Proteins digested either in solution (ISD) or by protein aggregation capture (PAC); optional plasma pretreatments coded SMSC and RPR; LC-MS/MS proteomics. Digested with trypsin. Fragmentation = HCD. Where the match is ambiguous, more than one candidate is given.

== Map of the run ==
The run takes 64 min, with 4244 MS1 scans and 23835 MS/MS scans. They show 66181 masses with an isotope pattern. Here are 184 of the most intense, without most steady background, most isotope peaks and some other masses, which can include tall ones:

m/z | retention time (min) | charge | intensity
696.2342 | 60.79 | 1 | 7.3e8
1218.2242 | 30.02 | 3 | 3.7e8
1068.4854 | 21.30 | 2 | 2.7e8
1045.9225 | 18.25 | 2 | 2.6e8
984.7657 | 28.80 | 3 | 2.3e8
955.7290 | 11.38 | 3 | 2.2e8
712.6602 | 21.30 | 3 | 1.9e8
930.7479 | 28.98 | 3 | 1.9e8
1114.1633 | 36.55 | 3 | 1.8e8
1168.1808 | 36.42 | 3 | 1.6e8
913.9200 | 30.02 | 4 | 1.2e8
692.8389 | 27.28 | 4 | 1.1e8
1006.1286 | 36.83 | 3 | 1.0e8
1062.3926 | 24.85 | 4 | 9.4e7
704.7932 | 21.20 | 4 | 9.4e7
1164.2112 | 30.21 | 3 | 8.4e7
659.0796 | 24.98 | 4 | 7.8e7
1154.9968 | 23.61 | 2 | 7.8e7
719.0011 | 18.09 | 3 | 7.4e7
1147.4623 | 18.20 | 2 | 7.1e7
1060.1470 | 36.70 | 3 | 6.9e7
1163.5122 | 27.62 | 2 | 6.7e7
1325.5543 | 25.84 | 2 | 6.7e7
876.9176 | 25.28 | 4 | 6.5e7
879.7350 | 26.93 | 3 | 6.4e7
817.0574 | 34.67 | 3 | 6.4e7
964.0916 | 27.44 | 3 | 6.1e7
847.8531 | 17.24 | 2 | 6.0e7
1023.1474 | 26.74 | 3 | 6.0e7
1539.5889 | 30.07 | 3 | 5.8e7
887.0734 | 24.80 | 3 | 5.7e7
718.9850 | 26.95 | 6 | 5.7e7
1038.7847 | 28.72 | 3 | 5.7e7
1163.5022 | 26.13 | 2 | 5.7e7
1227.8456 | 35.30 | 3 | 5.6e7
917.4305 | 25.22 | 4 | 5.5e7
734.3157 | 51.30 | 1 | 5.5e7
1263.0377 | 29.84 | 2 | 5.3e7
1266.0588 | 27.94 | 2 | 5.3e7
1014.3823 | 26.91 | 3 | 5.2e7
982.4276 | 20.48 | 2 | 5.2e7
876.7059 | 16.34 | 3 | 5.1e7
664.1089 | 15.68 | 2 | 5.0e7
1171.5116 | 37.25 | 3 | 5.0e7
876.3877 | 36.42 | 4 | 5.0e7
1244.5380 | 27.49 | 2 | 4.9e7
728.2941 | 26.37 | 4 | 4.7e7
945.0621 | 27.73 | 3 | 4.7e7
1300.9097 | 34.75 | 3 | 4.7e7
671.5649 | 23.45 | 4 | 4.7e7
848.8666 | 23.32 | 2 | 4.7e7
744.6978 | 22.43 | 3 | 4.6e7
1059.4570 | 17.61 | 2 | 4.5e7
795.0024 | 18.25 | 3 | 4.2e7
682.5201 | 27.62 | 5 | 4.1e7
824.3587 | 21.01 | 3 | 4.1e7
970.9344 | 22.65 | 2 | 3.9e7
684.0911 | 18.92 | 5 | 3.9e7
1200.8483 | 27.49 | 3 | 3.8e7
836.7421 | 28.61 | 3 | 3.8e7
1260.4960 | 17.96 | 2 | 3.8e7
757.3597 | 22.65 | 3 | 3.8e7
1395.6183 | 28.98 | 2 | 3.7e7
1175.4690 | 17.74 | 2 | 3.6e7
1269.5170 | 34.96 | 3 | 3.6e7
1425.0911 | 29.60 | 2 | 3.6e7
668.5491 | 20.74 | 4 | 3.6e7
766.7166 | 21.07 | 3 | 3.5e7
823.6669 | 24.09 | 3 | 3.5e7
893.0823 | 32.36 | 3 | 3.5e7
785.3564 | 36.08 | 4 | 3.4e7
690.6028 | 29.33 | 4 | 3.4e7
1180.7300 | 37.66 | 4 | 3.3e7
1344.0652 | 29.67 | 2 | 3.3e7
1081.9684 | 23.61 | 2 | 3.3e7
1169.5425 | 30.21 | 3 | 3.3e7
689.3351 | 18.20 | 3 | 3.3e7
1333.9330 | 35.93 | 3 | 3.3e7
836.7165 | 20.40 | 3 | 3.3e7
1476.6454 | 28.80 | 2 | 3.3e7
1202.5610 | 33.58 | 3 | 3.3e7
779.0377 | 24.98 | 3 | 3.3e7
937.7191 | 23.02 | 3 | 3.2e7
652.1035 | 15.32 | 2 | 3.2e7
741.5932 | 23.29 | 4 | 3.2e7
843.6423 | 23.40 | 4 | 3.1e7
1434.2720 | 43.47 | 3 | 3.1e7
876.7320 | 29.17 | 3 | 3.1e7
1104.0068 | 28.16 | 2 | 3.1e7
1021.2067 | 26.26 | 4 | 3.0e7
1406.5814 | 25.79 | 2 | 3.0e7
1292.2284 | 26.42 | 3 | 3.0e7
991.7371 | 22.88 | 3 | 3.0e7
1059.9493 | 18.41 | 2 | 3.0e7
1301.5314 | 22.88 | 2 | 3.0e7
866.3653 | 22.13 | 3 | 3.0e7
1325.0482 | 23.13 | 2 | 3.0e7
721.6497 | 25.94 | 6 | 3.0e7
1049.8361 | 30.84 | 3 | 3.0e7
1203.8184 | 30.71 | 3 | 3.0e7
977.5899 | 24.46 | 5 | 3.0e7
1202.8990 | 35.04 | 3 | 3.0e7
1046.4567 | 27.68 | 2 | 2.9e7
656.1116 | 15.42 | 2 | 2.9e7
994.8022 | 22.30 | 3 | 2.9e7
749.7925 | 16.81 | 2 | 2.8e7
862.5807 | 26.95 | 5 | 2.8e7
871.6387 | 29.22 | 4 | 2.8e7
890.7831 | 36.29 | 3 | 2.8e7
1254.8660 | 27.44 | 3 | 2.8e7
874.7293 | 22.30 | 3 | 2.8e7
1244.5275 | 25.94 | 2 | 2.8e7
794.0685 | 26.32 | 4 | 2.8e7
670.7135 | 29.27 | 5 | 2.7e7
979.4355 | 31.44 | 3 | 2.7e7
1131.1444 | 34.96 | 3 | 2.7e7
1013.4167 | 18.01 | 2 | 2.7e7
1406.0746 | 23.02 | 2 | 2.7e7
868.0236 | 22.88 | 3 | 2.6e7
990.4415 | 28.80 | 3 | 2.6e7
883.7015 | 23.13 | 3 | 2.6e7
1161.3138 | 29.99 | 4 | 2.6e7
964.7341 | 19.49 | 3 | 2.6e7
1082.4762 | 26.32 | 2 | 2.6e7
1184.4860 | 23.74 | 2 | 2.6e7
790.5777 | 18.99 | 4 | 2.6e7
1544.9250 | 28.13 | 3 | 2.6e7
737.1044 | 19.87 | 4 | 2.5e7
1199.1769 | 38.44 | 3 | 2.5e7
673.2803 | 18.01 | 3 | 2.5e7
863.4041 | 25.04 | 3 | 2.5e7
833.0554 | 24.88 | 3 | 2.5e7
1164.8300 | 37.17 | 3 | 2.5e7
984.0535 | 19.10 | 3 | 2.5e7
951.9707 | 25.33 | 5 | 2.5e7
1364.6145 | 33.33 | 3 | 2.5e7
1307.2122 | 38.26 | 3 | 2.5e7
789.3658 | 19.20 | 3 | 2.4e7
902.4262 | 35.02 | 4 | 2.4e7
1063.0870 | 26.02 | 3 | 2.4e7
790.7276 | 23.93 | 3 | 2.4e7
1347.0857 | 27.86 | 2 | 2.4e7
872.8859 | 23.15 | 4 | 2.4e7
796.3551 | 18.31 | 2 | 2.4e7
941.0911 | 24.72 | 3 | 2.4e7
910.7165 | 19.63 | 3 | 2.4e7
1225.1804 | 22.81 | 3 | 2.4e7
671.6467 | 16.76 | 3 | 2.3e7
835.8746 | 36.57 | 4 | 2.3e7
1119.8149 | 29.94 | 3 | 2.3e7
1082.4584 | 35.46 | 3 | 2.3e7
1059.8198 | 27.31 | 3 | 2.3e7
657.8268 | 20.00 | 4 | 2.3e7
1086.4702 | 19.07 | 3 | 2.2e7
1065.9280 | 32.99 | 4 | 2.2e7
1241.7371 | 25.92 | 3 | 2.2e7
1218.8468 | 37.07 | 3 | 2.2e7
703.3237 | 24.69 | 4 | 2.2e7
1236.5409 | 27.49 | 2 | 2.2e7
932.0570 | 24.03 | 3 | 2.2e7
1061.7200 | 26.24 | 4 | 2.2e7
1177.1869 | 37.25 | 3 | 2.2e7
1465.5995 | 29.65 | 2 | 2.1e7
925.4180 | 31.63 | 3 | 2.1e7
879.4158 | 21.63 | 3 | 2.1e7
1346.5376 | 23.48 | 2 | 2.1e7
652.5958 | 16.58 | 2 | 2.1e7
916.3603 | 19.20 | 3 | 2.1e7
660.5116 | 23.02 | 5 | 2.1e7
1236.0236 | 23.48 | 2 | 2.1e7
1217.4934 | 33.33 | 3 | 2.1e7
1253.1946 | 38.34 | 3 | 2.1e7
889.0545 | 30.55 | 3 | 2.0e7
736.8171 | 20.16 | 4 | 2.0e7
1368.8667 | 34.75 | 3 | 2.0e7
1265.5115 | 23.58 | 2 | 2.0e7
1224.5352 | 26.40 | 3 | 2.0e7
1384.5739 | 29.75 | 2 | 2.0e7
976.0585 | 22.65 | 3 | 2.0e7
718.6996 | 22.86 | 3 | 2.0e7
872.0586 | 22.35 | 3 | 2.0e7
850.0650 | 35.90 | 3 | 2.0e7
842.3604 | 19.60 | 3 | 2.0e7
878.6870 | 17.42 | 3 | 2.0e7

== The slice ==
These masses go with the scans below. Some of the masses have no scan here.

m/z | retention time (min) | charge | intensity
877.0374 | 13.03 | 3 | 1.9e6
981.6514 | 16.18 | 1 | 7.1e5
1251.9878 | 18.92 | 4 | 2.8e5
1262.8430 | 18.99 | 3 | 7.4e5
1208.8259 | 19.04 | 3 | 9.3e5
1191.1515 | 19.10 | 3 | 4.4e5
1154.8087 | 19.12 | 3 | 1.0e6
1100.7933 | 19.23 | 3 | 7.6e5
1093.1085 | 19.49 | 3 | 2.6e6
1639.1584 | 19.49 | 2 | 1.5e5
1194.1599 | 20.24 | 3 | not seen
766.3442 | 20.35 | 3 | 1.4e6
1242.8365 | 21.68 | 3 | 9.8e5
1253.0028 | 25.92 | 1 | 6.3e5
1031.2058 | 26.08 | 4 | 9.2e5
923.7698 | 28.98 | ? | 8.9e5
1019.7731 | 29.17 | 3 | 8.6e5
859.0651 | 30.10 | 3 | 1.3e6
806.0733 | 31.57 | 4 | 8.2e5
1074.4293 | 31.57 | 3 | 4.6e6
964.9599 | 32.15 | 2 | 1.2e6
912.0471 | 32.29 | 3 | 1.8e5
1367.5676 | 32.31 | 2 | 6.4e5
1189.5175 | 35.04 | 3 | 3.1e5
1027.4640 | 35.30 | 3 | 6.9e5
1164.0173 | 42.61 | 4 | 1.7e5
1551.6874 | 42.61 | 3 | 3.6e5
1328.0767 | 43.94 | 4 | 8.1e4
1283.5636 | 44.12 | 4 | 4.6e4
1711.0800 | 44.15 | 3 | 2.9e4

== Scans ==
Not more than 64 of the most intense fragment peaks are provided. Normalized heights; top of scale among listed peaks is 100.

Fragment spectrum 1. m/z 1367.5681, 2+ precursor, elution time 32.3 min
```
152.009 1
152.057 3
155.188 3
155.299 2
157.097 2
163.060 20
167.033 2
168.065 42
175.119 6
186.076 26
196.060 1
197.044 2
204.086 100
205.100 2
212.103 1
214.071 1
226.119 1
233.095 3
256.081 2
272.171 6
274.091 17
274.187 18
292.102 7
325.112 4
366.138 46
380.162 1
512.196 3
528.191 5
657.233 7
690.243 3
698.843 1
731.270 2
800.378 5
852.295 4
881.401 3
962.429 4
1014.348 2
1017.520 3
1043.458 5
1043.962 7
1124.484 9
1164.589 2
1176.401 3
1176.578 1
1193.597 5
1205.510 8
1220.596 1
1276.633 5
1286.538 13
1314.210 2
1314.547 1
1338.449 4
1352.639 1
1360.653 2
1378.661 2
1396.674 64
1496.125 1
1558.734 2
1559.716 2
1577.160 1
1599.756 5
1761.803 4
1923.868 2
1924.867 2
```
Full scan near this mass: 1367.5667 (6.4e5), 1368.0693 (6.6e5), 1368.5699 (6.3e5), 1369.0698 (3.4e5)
ID: TMFPNLTDVR plus an N-glycan near 1541 Da; its composition is open
Confidence in the match: high, 90%
Fragment ions: 168.065 = HexNAc-2H2O, 175.119 = y1, 186.076 = HexNAc-H2O, 204.086 = HexNAc, 205.100 = a2, 212.103 = int. PN, 233.095 = b2, 274.187 = y2, 366.138 = HexHexNAc, 380.162 = b3, 528.191 = Hex2HexNAc, 698.843 = Y1^2+, 800.378 = Y2^2+, 881.401 = Y3^2+, 962.429 = Y4^2+, 1043.458 = Y5^2+, 1043.962 = Y5^2+ isotope, 1193.597 = Y0, 1396.674 = Y1, 1599.756 = Y2, 1761.803 = Y3, 1923.868 = Y4, 1924.867 = Y4 isotope

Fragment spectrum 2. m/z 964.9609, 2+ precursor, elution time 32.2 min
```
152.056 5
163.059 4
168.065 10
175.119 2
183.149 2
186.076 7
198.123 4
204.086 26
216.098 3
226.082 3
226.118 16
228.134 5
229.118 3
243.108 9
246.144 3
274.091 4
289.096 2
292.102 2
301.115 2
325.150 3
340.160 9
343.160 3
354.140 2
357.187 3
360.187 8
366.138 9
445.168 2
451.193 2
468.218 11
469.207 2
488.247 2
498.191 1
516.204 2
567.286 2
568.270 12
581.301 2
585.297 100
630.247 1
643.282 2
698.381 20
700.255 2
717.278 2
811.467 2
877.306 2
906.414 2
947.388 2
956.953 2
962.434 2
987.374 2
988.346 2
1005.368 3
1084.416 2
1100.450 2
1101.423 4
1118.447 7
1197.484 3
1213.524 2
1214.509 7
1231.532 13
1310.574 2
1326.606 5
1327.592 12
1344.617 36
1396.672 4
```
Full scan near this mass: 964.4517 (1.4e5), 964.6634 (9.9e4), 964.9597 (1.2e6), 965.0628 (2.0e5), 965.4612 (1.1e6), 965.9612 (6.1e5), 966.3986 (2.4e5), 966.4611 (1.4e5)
ID: NTNDANSC[Carbamidomethyl]QIIIPQNQV
Confidence in the match: very high, 99%
Fragment ions: 198.123 = int. PQ-CO, 216.098 = b2, 226.118 = int. PQ, 228.134 = y2-H2O, 229.118 = y2-NH3, 243.108 = int. QN, 246.144 = y2, 289.096 = int. C[Carbamidomethyl]Q, 301.115 = int. NDA, 340.160 = int. PQN, 343.160 = y3-NH3, 360.187 = y3, 445.168 = b4, 468.218 = int. PQNQ, 488.247 = y4, 498.191 = b5-H2O, 516.204 = b5, 568.270 = y5-NH3, 585.297 = y5, 630.247 = b6, 698.381 = y6, 700.255 = b7-NH3, 717.278 = b7, 811.467 = y7, 877.306 = b8, 988.346 = b9-NH3, 1005.368 = b9, 1100.450 = b10-H2O, 1101.423 = b10-NH3, 1118.447 = b10, 1213.524 = b11-H2O, 1214.509 = b11-NH3, 1231.532 = b11, 1326.606 = b12-H2O, 1327.592 = b12-NH3, 1344.617 = b12

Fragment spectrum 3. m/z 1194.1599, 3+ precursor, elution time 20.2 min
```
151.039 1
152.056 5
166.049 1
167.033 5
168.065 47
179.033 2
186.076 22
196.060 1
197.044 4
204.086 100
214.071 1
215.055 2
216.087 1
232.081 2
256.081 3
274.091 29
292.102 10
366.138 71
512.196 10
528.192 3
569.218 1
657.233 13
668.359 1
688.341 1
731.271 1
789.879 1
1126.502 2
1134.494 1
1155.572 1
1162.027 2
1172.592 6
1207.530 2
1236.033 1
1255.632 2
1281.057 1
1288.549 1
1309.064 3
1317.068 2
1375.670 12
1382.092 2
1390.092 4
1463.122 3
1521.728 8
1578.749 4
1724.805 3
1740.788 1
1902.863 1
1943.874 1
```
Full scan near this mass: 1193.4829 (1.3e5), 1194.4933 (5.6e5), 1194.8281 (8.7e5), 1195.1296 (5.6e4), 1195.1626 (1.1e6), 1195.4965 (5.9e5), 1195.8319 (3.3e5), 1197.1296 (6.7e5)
ID: unidentified

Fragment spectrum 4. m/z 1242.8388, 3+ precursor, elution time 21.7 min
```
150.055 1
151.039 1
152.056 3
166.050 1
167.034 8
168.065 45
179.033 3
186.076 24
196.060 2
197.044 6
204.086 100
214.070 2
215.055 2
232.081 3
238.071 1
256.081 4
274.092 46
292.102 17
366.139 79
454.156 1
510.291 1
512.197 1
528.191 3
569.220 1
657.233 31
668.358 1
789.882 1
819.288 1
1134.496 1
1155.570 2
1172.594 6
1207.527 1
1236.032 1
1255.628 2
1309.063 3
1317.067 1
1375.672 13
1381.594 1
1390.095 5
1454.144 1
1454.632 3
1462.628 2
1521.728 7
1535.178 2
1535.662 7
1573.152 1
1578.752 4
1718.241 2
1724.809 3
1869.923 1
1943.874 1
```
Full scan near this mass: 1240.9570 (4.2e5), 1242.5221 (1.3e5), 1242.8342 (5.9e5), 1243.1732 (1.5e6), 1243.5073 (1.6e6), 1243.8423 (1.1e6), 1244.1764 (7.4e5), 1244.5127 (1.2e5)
ID: YVQN[Glycan:HexNAc5Hex5Fuc1NeuAc2]GTYTVK
Confidence in the match: high, 90%
Fragment ions: 168.065 = HexNAc-2H2O, 186.076 = HexNAc-H2O, 204.086 = HexNAc, 274.092 = NeuAc-H2O, 292.102 = NeuAc, 366.139 = HexHexNAc, 510.291 = y4, 512.197 = HexHexNAcFuc, 528.191 = Hex2HexNAc, 657.233 = HexHexNAcNeuAc, 668.358 = y6, 789.882 = Y2^2+, 1172.594 = Y0, 1375.672 = Y1, 1521.728 = Y1+Fuc, 1578.752 = Y2, 1724.809 = Y2+Fuc

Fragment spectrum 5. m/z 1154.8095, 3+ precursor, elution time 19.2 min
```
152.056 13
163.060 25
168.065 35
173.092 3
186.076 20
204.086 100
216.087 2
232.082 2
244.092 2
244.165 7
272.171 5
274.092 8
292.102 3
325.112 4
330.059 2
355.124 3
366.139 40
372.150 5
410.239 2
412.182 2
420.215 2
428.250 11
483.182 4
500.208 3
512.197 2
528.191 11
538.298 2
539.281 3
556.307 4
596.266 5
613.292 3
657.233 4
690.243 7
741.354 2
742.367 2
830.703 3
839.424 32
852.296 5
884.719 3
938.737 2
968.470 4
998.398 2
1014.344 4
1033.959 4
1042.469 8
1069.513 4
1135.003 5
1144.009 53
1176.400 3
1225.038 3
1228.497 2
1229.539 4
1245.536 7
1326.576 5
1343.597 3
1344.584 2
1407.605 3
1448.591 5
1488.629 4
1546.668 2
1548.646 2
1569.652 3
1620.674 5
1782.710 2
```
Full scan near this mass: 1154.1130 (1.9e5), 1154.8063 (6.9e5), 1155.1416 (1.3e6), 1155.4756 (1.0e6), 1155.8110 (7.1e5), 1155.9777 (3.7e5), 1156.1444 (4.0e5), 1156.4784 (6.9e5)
ID: QDQQLQNC[Carbamidomethyl]TEPGEQPSPK plus an N-glycan near 1378 Da; its composition is open
Confidence in the match: high, 90%
Fragment ions: 168.065 = HexNAc-2H2O, 186.076 = HexNAc-H2O, 204.086 = HexNAc, 244.092 = b2, 244.165 = y2, 355.124 = b3-NH3, 366.139 = HexHexNAc, 372.150 = b3, 410.239 = y4-H2O, 412.182 = int. PGEQ, 420.215 = y8^2+, 428.250 = y4, 483.182 = b4-NH3, 500.208 = b4, 528.191 = Hex2HexNAc, 538.298 = y5-H2O, 539.281 = y5-NH3, 556.307 = y5, 596.266 = b5-NH3, 613.292 = b5, 741.354 = b6, 742.367 = y7, 830.703 = Y2^3+, 839.424 = y8, 884.719 = Y3^3+, 938.737 = Y4^3+, 968.470 = y9, 998.398 = b8-NH3, 1042.469 = Y0^2+, 1069.513 = y10, 1144.009 = Y1^2+, 1228.497 = b10-NH3, 1229.539 = y11, 1343.597 = y12, 1407.605 = Y4^2+, 1488.629 = Y5^2+

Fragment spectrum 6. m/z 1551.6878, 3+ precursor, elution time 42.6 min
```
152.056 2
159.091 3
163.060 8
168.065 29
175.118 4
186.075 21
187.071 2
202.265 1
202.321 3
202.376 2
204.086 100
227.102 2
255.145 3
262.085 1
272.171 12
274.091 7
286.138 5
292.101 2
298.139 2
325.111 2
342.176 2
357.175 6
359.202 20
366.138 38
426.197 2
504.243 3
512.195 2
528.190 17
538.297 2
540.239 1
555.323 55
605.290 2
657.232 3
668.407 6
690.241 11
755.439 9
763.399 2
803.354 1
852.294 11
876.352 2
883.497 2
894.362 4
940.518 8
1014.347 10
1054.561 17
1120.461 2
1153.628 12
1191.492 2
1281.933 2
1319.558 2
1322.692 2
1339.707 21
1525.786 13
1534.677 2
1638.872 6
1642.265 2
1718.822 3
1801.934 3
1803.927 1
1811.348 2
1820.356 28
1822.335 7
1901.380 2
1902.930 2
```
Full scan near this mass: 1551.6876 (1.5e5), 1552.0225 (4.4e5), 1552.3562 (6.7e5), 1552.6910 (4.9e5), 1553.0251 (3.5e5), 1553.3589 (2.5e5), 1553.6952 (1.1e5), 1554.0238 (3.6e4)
ID: DAVAFTC[Carbamidomethyl]EPEAQNTTYLWWVNGQSLPVSPR with an N-glycan of about 1216 Da, composition not settled
Confidence in the match: high, 90%
Fragment ions: 159.091 = imm(W), 168.065 = HexNAc-2H2O, 175.118 = y1, 186.075 = HexNAc-H2O, 187.071 = b2, 204.086 = HexNAc, 227.102 = int. EP, 255.145 = y2-NH3, 262.085 = int. TC[Carbamidomethyl], 272.171 = y2, 286.138 = b3, 298.139 = int. PEA, 342.176 = y3-NH3, 357.175 = b4, 359.202 = y3, 366.138 = HexHexNAc, 426.197 = int. PEAQ, 504.243 = b5, 528.190 = Hex2HexNAc, 538.297 = y5-NH3, 540.239 = int. PEAQN, 555.323 = y5, 605.290 = b6, 668.407 = y6, 755.439 = y7, 763.399 = y13^2+, 876.352 = b8-H2O, 883.497 = y8, 894.362 = b8, 940.518 = y9, 1054.561 = y10, 1120.461 = b10, 1153.628 = y11, 1191.492 = b11, 1319.558 = b12, 1322.692 = y12-NH3, 1339.707 = y12, 1525.786 = y13, 1638.872 = y14, 1718.822 = Y0^2+, 1801.934 = y15, 1820.356 = Y1^2+

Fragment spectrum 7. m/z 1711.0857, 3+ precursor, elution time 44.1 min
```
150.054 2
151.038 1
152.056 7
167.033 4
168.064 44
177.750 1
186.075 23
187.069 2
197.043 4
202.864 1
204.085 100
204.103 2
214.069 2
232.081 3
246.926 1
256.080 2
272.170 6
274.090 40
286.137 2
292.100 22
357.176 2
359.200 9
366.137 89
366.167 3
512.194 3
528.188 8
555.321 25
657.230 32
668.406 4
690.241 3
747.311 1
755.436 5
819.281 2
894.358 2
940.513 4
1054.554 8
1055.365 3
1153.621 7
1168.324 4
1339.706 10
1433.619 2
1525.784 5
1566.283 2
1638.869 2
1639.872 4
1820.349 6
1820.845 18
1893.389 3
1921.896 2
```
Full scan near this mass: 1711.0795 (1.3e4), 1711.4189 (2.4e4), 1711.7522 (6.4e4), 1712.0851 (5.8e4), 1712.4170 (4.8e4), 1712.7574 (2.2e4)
ID: DAVAFTC[Carbamidomethyl]EPEAQN[Glycan:HexNAc3Hex4Fuc1NeuAc1]TTYLWWVNGQSLPVSPR
Confidence in the match: high, 90%
Fragment ions: 168.064 = HexNAc-2H2O, 186.075 = HexNAc-H2O, 187.069 = b2, 204.085 = HexNAc, 272.170 = y2, 274.090 = NeuAc-H2O, 286.137 = b3, 292.100 = NeuAc, 357.176 = b4, 359.200 = y3, 366.137 = HexHexNAc, 512.194 = HexHexNAcFuc, 528.188 = Hex2HexNAc, 555.321 = y5, 657.230 = HexHexNAcNeuAc, 668.406 = y6, 747.311 = b7-H2O, 755.436 = y7, 894.358 = b8, 940.513 = y9, 1054.554 = y10, 1153.621 = y11, 1339.706 = y12, 1525.784 = y13, 1638.869 = y14, 1639.872 = y14 isotope, 1820.349 = Y1^2+, 1820.845 = Y1^2+ isotope, 1893.389 = Y1+Fuc^2+, 1921.896 = Y2^2+

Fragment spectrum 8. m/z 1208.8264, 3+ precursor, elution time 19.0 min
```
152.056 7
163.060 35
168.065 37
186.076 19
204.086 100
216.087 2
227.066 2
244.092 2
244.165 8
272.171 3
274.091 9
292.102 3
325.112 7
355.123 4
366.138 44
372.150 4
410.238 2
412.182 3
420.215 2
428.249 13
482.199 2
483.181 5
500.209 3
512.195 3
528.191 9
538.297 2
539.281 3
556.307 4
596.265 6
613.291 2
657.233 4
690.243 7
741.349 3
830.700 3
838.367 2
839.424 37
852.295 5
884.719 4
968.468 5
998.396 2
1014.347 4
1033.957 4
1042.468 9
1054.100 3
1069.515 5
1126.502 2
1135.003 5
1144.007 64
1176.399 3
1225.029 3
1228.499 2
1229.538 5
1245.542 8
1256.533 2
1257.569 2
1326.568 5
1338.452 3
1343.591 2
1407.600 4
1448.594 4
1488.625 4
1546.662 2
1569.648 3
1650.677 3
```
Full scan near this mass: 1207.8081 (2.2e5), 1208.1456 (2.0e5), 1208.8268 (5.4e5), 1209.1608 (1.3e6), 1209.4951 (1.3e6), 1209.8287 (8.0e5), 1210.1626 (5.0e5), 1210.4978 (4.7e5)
ID: QDQQLQNC[Carbamidomethyl]TEPGEQPSPK with an N-glycan of about 1541 Da, composition not settled
Confidence in the match: high, 90%
Fragment ions: 168.065 = HexNAc-2H2O, 186.076 = HexNAc-H2O, 204.086 = HexNAc, 227.066 = b2-NH3, 244.092 = b2, 244.165 = y2, 355.123 = b3-NH3, 366.138 = HexHexNAc, 372.150 = b3, 410.238 = y4-H2O, 412.182 = int. PGEQ, 420.215 = y8^2+, 428.249 = y4, 482.199 = b4-H2O, 483.181 = b4-NH3, 500.209 = b4, 528.191 = Hex2HexNAc, 538.297 = y5-H2O, 539.281 = y5-NH3, 556.307 = y5, 596.265 = b5-NH3, 613.291 = b5, 741.349 = b6, 830.700 = Y2^3+, 838.367 = b7-NH3, 839.424 = y8, 884.719 = Y3^3+, 968.468 = y9, 998.396 = b8-NH3, 1042.468 = Y0^2+, 1069.515 = y10, 1144.007 = Y1^2+, 1229.538 = y11, 1245.542 = Y2^2+, 1326.568 = y12-NH3, 1343.591 = y12, 1407.600 = Y4^2+, 1488.625 = Y5^2+

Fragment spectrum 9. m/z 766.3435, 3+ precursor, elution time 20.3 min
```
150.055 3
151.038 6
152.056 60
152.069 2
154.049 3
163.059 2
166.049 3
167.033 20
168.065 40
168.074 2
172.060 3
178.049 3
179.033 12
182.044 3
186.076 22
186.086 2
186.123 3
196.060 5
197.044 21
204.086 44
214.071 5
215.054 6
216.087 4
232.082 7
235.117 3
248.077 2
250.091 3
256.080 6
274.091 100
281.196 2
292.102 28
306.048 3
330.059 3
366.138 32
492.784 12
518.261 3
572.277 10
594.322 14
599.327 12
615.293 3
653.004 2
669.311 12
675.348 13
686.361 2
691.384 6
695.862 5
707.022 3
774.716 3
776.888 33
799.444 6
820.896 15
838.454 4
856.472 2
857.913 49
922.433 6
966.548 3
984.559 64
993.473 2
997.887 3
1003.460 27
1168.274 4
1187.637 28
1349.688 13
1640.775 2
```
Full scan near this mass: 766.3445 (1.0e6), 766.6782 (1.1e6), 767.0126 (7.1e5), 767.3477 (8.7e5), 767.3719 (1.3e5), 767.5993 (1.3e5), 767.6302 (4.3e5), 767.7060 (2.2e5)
ID: GKLS[Glycan:O-HexNAc2Hex2NeuAc2]PHAFK
Confidence in the match: high, 90%
Fragment ions: 168.065 = HexNAc-2H2O, 186.076 = HexNAc-H2O, 186.123 = b2, 204.086 = HexNAc, 235.117 = int. PH, 274.091 = NeuAc-H2O, 281.196 = b3-H2O, 292.102 = NeuAc, 366.138 = HexHexNAc, 492.784 = Y0^2+, 594.322 = Y1^2+, 599.327 = y5, 686.361 = y6, 691.384 = b7, 799.444 = y7, 838.454 = b8, 984.559 = Y0, 1187.637 = Y1

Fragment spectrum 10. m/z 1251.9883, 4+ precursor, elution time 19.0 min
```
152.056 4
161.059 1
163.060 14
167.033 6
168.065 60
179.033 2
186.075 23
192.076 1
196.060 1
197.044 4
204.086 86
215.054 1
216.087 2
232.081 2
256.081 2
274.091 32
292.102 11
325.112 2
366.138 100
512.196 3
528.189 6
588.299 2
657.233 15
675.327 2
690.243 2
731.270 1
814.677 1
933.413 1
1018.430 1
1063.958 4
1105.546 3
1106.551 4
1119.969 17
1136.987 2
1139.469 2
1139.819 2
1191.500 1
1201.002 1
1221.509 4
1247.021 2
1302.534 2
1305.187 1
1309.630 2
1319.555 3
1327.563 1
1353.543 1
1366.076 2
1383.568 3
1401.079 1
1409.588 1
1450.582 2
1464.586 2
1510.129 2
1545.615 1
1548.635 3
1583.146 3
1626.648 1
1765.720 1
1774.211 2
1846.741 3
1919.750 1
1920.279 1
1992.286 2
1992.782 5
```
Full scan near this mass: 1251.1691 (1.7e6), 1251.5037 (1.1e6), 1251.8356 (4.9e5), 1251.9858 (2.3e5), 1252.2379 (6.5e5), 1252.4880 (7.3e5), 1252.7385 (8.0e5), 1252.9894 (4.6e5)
ID: ENGTDTVQEEEESPAEGSK plus an N-glycan near 2969 Da; its composition is open
Confidence in the match: high, 90%
Fragment ions: 168.065 = HexNAc-2H2O, 186.075 = HexNAc-H2O, 204.086 = HexNAc, 366.138 = HexHexNAc, 512.196 = HexHexNAcFuc, 528.189 = Hex2HexNAc, 588.299 = y6, 675.327 = y7, 814.677 = Y2^3+, 933.413 = y9, 1018.430 = Y0^2+, 1119.969 = Y1^2+, 1191.500 = y11, 1221.509 = Y2^2+, 1302.534 = y12-NH3, 1319.555 = y12, 1383.568 = Y4^2+, 1464.586 = Y5^2+, 1545.615 = b14

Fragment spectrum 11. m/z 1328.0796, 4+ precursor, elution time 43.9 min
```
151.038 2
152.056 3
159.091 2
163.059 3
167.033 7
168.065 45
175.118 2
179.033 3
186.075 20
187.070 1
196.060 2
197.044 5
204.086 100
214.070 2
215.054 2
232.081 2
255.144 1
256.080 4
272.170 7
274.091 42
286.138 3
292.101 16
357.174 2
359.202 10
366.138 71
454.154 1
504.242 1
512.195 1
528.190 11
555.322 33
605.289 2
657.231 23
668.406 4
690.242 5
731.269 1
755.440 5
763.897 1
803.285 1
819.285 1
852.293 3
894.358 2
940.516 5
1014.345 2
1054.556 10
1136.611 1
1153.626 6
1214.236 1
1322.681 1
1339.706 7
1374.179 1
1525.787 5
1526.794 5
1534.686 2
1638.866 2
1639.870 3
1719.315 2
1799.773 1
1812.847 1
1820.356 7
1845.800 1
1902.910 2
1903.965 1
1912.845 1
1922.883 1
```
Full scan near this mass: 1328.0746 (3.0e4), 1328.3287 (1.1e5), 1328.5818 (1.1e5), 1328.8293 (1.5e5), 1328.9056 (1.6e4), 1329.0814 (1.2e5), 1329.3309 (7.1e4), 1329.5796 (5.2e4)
ID: unknown

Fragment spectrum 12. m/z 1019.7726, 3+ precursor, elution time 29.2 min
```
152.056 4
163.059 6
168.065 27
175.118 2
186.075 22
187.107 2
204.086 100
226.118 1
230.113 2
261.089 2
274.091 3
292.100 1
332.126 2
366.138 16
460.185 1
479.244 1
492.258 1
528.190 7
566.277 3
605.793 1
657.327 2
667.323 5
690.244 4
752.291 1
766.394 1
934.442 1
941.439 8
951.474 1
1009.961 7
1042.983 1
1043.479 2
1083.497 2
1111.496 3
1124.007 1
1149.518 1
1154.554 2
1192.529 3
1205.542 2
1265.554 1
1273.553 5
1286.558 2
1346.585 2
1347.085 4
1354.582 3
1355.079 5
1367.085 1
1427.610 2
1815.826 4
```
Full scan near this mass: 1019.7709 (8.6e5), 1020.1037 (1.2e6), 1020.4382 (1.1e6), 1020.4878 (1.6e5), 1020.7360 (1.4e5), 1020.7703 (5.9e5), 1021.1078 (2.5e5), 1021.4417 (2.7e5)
ID: MEAQEYIANVTSSSSAK plus an N-glycan near 1241 Da; its composition is open
Confidence in the match: high, 90%
Fragment ions: 168.065 = HexNAc-2H2O, 186.075 = HexNAc-H2O, 204.086 = HexNAc, 261.089 = b2, 332.126 = b3, 366.138 = HexHexNAc, 460.185 = b4, 479.244 = y5, 528.190 = Hex2HexNAc, 566.277 = y6, 605.793 = y12-NH3^2+, 667.323 = y7, 752.291 = b6, 766.394 = y8, 934.442 = y10-NH3, 951.474 = y10, 1009.961 = Y1^2+, 1111.496 = Y2^2+, 1149.518 = b10, 1192.529 = Y3^2+, 1273.553 = Y4^2+, 1354.582 = Y5^2+, 1355.079 = Y5^2+ isotope, 1815.826 = Y0

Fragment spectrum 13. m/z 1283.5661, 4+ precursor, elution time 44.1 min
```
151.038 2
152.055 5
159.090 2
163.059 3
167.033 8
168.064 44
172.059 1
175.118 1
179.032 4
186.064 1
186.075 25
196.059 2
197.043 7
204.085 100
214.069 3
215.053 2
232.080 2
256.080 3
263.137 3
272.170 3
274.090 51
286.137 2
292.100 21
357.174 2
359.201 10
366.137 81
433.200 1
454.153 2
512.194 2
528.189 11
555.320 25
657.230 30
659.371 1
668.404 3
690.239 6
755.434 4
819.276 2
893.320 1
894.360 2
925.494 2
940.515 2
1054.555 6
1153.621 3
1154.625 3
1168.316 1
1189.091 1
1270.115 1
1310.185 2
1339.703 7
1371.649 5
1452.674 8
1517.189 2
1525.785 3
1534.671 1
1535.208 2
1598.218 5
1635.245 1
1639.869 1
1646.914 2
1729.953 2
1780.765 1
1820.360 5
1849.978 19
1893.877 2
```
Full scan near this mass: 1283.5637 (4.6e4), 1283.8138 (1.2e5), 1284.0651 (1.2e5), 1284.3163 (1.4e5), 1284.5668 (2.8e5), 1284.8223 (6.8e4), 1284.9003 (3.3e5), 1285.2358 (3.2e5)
ID: unidentified

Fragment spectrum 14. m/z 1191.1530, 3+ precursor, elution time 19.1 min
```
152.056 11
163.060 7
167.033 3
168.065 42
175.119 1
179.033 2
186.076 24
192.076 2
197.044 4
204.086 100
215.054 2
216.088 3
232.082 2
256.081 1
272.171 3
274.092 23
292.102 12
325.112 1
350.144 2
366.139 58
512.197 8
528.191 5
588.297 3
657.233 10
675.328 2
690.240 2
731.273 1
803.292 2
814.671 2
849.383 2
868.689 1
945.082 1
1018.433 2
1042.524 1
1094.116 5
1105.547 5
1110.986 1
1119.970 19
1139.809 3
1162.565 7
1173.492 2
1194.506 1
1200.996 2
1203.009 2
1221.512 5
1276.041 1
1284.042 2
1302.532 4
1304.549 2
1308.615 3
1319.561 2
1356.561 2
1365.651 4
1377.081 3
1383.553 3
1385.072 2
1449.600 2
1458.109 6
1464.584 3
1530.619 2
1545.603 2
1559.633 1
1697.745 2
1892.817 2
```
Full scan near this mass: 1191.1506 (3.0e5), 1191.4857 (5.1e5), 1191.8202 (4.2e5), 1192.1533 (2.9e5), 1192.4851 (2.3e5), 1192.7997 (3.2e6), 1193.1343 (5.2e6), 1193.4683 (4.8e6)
ID: ENGTDTVQEEEESPAEGSK, glycosylated (about 1534 Da of glycan, composition uncertain), taking the precursor as the M+2 isotope peak
Confidence in the match: high, 90%
Fragment ions: 168.065 = HexNAc-2H2O, 186.076 = HexNAc-H2O, 204.086 = HexNAc, 366.139 = HexHexNAc, 512.197 = HexHexNAcFuc, 528.191 = Hex2HexNAc, 588.297 = y6, 675.328 = y7, 814.671 = Y2^3+, 868.689 = Y3^3+, 1018.433 = Y0^2+, 1119.970 = Y1^2+, 1173.492 = y11-H2O, 1221.512 = Y2^2+, 1302.532 = y12-NH3, 1319.561 = y12, 1383.553 = Y4^2+, 1464.584 = Y5^2+, 1545.603 = b14

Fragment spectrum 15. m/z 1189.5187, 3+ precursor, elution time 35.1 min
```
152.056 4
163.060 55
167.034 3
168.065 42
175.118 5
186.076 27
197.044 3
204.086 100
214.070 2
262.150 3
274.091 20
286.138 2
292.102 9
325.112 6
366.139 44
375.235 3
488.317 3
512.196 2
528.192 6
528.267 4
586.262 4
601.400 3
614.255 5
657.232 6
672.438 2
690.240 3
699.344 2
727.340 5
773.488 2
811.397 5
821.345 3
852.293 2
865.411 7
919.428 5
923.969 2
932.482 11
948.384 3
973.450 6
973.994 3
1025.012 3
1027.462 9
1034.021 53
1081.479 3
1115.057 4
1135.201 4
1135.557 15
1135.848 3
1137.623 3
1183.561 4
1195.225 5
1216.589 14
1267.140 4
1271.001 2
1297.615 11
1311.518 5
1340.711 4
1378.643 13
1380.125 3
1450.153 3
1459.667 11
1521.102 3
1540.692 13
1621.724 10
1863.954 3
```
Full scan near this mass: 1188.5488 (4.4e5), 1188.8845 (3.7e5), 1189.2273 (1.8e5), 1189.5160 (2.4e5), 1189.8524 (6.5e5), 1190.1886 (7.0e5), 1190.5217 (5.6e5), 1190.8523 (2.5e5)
ID: FEAEHISNYTALLLSR, glycosylated (about 1703 Da of glycan, composition uncertain)
Confidence in the match: high, 90%
Fragment ions: 168.065 = HexNAc-2H2O, 175.118 = y1, 186.076 = HexNAc-H2O, 204.086 = HexNAc, 262.150 = y2, 366.139 = HexHexNAc, 375.235 = y3, 488.317 = y4, 528.192 = Hex2HexNAc, 586.262 = a5, 601.400 = y5, 614.255 = b5, 672.438 = y6, 699.344 = a6, 727.340 = b6, 773.488 = y7, 811.397 = Y3^3+, 865.411 = Y4^3+, 919.428 = Y5^3+, 932.482 = Y0^2+, 1034.021 = Y1^2+, 1135.557 = Y2^2+, 1137.623 = y10, 1216.589 = Y3^2+, 1297.615 = Y4^2+, 1378.643 = Y5^2+, 1863.954 = Y0

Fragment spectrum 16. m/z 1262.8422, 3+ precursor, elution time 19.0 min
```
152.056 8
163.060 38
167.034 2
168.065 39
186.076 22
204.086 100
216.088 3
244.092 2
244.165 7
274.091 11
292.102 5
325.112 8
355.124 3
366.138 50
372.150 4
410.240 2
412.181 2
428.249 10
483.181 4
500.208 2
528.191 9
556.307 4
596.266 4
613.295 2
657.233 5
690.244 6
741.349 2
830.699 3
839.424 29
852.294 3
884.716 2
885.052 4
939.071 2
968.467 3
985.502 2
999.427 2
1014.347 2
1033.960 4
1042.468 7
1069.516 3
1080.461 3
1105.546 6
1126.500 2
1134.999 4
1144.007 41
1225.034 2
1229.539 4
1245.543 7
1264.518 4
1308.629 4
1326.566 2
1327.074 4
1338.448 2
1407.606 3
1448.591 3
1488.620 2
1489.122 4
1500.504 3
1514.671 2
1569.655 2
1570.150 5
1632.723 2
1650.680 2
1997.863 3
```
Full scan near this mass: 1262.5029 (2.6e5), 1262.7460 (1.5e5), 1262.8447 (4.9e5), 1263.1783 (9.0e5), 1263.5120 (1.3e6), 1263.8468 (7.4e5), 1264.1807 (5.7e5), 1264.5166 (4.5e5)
ID: QDQQLQNC[Carbamidomethyl]TEPGEQPSPK, glycosylated (about 1703 Da of glycan, composition uncertain)
Confidence in the match: high, 90%
Fragment ions: 168.065 = HexNAc-2H2O, 186.076 = HexNAc-H2O, 204.086 = HexNAc, 244.092 = b2, 244.165 = y2, 355.124 = b3-NH3, 366.138 = HexHexNAc, 372.150 = b3, 410.240 = y4-H2O, 412.181 = int. PGEQ, 428.249 = y4, 483.181 = b4-NH3, 500.208 = b4, 528.191 = Hex2HexNAc, 556.307 = y5, 596.266 = b5-NH3, 613.295 = b5, 741.349 = b6, 830.699 = Y2^3+, 839.424 = y8, 884.716 = Y3^3+, 885.052 = Y3^3+ isotope, 968.467 = y9, 1042.468 = Y0^2+, 1069.516 = y10, 1144.007 = Y1^2+, 1229.539 = y11, 1245.543 = Y2^2+, 1326.566 = y12-NH3, 1407.606 = Y4^2+, 1488.620 = Y5^2+, 1489.122 = Y5^2+ isotope

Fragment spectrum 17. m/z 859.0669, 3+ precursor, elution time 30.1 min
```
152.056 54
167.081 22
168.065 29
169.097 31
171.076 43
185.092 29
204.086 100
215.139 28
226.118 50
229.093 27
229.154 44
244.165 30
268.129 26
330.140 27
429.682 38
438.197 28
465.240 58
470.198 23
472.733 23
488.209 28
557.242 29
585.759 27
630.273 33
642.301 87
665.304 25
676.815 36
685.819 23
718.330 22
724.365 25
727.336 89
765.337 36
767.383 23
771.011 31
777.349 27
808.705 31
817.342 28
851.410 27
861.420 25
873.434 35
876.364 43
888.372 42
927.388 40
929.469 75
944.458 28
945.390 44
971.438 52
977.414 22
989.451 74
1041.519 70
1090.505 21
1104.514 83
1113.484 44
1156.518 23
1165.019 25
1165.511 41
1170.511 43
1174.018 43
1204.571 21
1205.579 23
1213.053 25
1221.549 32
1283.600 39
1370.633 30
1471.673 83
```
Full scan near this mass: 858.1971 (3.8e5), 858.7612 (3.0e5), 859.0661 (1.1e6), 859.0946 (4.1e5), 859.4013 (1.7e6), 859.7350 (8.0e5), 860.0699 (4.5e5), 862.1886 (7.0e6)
ID: GGNTGTSGGQAGPAGLSTPSTSTSNNSLP
Confidence in the match: high, 90%
Fragment ions: 226.118 = int. AGP, 229.093 = b3, 229.154 = y2, 330.140 = b4, 470.198 = b6-H2O, 488.209 = b6, 817.342 = b10, 888.372 = b11, 927.388 = b12-H2O, 989.451 = y10-H2O, 1104.514 = y11, 1113.484 = b14, 1170.511 = b15, 1283.600 = b16, 1370.633 = b17, 1471.673 = b18

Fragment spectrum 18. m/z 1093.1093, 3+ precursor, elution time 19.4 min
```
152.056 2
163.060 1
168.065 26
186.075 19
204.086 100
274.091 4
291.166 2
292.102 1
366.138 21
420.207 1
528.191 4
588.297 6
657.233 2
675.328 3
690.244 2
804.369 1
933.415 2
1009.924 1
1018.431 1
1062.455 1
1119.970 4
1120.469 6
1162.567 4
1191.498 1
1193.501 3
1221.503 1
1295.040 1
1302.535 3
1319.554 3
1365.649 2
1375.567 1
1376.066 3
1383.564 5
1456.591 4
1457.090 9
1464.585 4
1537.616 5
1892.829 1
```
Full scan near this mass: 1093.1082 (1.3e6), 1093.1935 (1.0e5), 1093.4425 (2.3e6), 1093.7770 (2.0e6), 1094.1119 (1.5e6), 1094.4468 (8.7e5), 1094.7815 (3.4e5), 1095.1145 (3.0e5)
ID: ENGTDTVQEEEESPAEGSK carrying about 1241 Da of N-glycan of unsettled composition
Confidence in the match: high, 90%
Fragment ions: 168.065 = HexNAc-2H2O, 186.075 = HexNAc-H2O, 204.086 = HexNAc, 291.166 = y3, 366.138 = HexHexNAc, 420.207 = y4, 528.191 = Hex2HexNAc, 588.297 = y6, 675.328 = y7, 804.369 = y8, 933.415 = y9, 1018.431 = Y0^2+, 1062.455 = y10, 1119.970 = Y1^2+, 1120.469 = Y1^2+ isotope, 1191.498 = y11, 1221.503 = Y2^2+, 1302.535 = y12-NH3, 1319.554 = y12, 1383.564 = Y4^2+, 1464.585 = Y5^2+

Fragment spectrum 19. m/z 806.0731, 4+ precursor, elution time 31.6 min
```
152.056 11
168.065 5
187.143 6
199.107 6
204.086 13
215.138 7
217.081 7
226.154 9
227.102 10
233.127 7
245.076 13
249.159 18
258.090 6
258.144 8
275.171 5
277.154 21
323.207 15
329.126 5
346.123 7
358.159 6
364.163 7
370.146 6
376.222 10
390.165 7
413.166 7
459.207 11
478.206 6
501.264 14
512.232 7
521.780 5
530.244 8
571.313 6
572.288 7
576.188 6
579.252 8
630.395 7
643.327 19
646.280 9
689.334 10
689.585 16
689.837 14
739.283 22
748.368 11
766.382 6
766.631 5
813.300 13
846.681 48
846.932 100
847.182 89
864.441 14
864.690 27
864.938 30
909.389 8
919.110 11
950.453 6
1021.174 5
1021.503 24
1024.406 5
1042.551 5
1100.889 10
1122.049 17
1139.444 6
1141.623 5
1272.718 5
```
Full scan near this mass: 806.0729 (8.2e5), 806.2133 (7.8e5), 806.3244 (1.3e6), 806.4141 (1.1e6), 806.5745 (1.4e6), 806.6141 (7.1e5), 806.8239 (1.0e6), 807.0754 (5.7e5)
ID: LYVPYEQGAPC[Carbamidomethyl]ASC[Carbamidomethyl]PDNC[Carbamidomethyl]DDGLC[Carbamidomethyl]TNGC[Carbamidomethyl]K
Confidence in the match: high, 90%
Fragment ions: 249.159 = a2, 277.154 = b2, 329.126 = int. APC[Carbamidomethyl], 364.163 = y3, 370.146 = y6^2+, 376.222 = b3, 390.165 = int. PYE, 478.206 = y4, 576.188 = int. PC[Carbamidomethyl]ASC[Carbamidomethyl], 579.252 = y5, 646.280 = int. PYEQGA, 739.283 = y6, 813.300 = y14^2+, 909.389 = y8, 950.453 = b8, 1021.503 = b9, 1024.406 = y9, 1100.889 = y19^2+, 1139.444 = y10
Another precursor seems to contribute: LTDELAPPKPPLPEGEVPPPRPPPPEEKDEEFPEQK, 5+, precursor 806.01. Ions: 215.138 = b2, 275.171 = y2, 459.207 = b4, 501.264 = y4, 572.288 = b5, 643.327 = b6, 1272.718 = b12

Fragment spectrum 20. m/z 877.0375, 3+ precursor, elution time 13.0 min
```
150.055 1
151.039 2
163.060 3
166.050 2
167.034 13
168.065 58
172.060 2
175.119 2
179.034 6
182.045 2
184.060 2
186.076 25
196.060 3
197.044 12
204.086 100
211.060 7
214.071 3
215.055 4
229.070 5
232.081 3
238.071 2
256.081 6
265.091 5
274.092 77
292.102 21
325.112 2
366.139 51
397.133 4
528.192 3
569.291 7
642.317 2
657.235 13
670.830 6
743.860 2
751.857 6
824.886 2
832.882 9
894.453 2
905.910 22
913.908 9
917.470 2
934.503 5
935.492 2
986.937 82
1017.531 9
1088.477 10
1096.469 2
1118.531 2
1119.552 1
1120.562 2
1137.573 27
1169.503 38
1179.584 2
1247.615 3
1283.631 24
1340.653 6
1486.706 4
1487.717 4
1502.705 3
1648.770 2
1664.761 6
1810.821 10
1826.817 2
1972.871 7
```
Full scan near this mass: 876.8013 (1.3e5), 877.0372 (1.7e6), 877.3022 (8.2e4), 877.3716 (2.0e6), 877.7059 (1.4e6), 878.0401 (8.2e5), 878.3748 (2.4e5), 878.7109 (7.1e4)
ID: unknown

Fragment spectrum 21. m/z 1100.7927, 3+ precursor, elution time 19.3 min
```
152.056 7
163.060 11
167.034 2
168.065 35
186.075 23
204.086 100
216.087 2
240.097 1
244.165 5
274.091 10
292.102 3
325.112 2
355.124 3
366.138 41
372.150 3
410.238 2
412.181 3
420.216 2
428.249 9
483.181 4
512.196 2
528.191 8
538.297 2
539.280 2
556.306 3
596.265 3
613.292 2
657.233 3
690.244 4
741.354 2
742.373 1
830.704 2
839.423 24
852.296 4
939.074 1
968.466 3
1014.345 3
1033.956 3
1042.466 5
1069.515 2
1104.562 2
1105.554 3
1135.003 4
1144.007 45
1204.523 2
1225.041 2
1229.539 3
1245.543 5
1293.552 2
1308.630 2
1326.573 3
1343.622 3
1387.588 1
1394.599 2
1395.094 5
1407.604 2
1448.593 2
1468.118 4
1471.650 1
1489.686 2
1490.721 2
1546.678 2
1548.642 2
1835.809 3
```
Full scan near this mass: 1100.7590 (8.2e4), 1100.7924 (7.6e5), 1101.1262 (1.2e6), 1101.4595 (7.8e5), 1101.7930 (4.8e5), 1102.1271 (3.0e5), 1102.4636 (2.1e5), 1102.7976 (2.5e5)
ID: QDQQLQNC[Carbamidomethyl]TEPGEQPSPK plus an N-glycan near 1216 Da; its composition is open
Confidence in the match: high, 90%
Fragment ions: 168.065 = HexNAc-2H2O, 186.075 = HexNAc-H2O, 204.086 = HexNAc, 244.165 = y2, 355.124 = b3-NH3, 366.138 = HexHexNAc, 372.150 = b3, 410.238 = y4-H2O, 412.181 = int. PGEQ, 420.216 = y8^2+, 428.249 = y4, 483.181 = b4-NH3, 528.191 = Hex2HexNAc, 538.297 = y5-H2O, 539.280 = y5-NH3, 556.306 = y5, 596.265 = b5-NH3, 613.292 = b5, 741.354 = b6, 742.373 = y7, 830.704 = Y2^3+, 839.423 = y8, 968.466 = y9, 1042.466 = Y0^2+, 1069.515 = y10, 1144.007 = Y1^2+, 1229.539 = y11, 1245.543 = Y2^2+, 1407.604 = Y4^2+, 1471.650 = y13

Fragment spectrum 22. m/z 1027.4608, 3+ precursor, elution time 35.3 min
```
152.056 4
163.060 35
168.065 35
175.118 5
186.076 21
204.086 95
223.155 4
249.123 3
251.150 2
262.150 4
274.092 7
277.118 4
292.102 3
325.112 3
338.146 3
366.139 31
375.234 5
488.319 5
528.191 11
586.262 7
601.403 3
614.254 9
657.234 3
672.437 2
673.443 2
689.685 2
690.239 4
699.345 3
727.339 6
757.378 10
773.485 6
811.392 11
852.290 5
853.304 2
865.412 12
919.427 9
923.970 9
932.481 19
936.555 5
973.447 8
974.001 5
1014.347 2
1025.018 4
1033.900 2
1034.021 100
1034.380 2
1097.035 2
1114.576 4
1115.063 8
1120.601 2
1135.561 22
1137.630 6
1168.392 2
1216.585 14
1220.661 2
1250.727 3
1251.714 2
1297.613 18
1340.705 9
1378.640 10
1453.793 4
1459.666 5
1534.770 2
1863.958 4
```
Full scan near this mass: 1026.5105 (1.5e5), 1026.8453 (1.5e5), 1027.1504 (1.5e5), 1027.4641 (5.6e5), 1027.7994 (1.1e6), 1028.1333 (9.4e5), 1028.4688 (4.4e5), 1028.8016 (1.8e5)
ID: FEAEHISNYTALLLSR, glycosylated (about 1216 Da of glycan, composition uncertain)
Confidence in the match: high, 90%
Fragment ions: 168.065 = HexNAc-2H2O, 175.118 = y1, 186.076 = HexNAc-H2O, 204.086 = HexNAc, 223.155 = int. HI-CO, 249.123 = a2, 251.150 = int. HI, 262.150 = y2, 277.118 = b2, 338.146 = int. AEH, 366.139 = HexHexNAc, 375.234 = y3, 488.319 = y4, 528.191 = Hex2HexNAc, 586.262 = a5, 601.403 = y5, 614.254 = b5, 672.437 = y6, 689.685 = Y1^3+, 699.345 = a6, 727.339 = b6, 757.378 = Y2^3+, 773.485 = y7, 811.392 = Y3^3+, 865.412 = Y4^3+, 919.427 = Y5^3+, 932.481 = Y0^2+, 936.555 = y8, 1034.021 = Y1^2+, 1120.601 = y10-NH3, 1135.561 = Y2^2+, 1137.630 = y10, 1216.585 = Y3^2+, 1297.613 = Y4^2+, 1378.640 = Y5^2+, 1863.958 = Y0

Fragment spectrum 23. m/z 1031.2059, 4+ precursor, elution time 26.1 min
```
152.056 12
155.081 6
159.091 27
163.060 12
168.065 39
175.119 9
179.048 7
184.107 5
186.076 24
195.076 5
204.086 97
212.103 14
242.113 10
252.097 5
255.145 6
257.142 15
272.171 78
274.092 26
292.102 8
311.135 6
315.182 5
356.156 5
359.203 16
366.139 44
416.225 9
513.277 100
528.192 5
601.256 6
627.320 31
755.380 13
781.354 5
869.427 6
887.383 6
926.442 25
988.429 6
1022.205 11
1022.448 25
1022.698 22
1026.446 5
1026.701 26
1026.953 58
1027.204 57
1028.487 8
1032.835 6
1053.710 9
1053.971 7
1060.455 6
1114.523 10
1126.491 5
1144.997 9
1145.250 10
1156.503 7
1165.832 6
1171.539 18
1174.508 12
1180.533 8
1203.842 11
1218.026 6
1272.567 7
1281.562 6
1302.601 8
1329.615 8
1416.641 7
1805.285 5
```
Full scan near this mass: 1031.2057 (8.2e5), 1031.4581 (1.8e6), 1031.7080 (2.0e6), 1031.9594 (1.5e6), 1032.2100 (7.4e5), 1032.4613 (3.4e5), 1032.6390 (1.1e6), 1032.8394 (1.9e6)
ID: unassigned

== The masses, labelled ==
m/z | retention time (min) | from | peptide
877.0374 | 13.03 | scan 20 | unlabelled
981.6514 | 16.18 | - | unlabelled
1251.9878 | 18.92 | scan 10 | ENGTDTVQEEEESPAEGSK plus an N-glycan near 2969 Da; its composition is open
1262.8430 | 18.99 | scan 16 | QDQQLQNC[Carbamidomethyl]TEPGEQPSPK plus an N-glycan near 1703 Da; its composition is open
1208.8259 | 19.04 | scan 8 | QDQQLQNC[Carbamidomethyl]TEPGEQPSPK carrying about 1541 Da of N-glycan of unsettled composition
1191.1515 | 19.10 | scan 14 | ENGTDTVQEEEESPAEGSK, glycosylated (about 1534 Da of glycan, composition uncertain), taking the precursor as the M+2 isotope peak
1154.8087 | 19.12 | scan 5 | QDQQLQNC[Carbamidomethyl]TEPGEQPSPK carrying about 1378 Da of N-glycan of unsettled composition
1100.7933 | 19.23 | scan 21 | QDQQLQNC[Carbamidomethyl]TEPGEQPSPK plus an N-glycan near 1216 Da; its composition is open
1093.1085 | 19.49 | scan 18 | ENGTDTVQEEEESPAEGSK, glycosylated (about 1241 Da of glycan, composition uncertain)
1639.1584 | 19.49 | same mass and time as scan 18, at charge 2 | ENGTDTVQEEEESPAEGSK plus an N-glycan near 1241 Da; its composition is open
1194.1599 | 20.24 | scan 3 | unlabelled
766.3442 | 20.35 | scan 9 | GKLS[Glycan:O-HexNAc2Hex2NeuAc2]PHAFK
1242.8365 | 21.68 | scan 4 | YVQN[Glycan:HexNAc5Hex5Fuc1NeuAc2]GTYTVK
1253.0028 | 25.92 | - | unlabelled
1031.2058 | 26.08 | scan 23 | unlabelled
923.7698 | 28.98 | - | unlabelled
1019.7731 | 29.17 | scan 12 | MEAQEYIANVTSSSSAK plus an N-glycan near 1241 Da; its composition is open
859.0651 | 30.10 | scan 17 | GGNTGTSGGQAGPAGLSTPSTSTSNNSLP
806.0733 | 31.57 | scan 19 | LYVPYEQGAPC[Carbamidomethyl]ASC[Carbamidomethyl]PDNC[Carbamidomethyl]DDGLC[Carbamidomethyl]TNGC[Carbamidomethyl]K
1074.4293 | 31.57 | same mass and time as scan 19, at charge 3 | LYVPYEQGAPC[Carbamidomethyl]ASC[Carbamidomethyl]PDNC[Carbamidomethyl]DDGLC[Carbamidomethyl]TNGC[Carbamidomethyl]K
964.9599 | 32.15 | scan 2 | NTNDANSC[Carbamidomethyl]QIIIPQNQV
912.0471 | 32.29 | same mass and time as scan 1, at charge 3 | TMFPNLTDVR with an N-glycan of about 1541 Da, composition not settled
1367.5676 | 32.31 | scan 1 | TMFPNLTDVR with an N-glycan of about 1541 Da, composition not settled
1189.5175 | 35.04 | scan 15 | FEAEHISNYTALLLSR, glycosylated (about 1703 Da of glycan, composition uncertain)
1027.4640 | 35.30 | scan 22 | FEAEHISNYTALLLSR carrying about 1216 Da of N-glycan of unsettled composition
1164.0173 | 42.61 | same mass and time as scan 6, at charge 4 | DAVAFTC[Carbamidomethyl]EPEAQNTTYLWWVNGQSLPVSPR carrying about 1216 Da of N-glycan of unsettled composition
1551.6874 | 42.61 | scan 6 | DAVAFTC[Carbamidomethyl]EPEAQNTTYLWWVNGQSLPVSPR, glycosylated (about 1216 Da of glycan, composition uncertain)
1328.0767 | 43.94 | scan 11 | unlabelled
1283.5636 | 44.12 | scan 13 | unlabelled
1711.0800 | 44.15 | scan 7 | DAVAFTC[Carbamidomethyl]EPEAQN[Glycan:HexNAc3Hex4Fuc1NeuAc1]TTYLWWVNGQSLPVSPR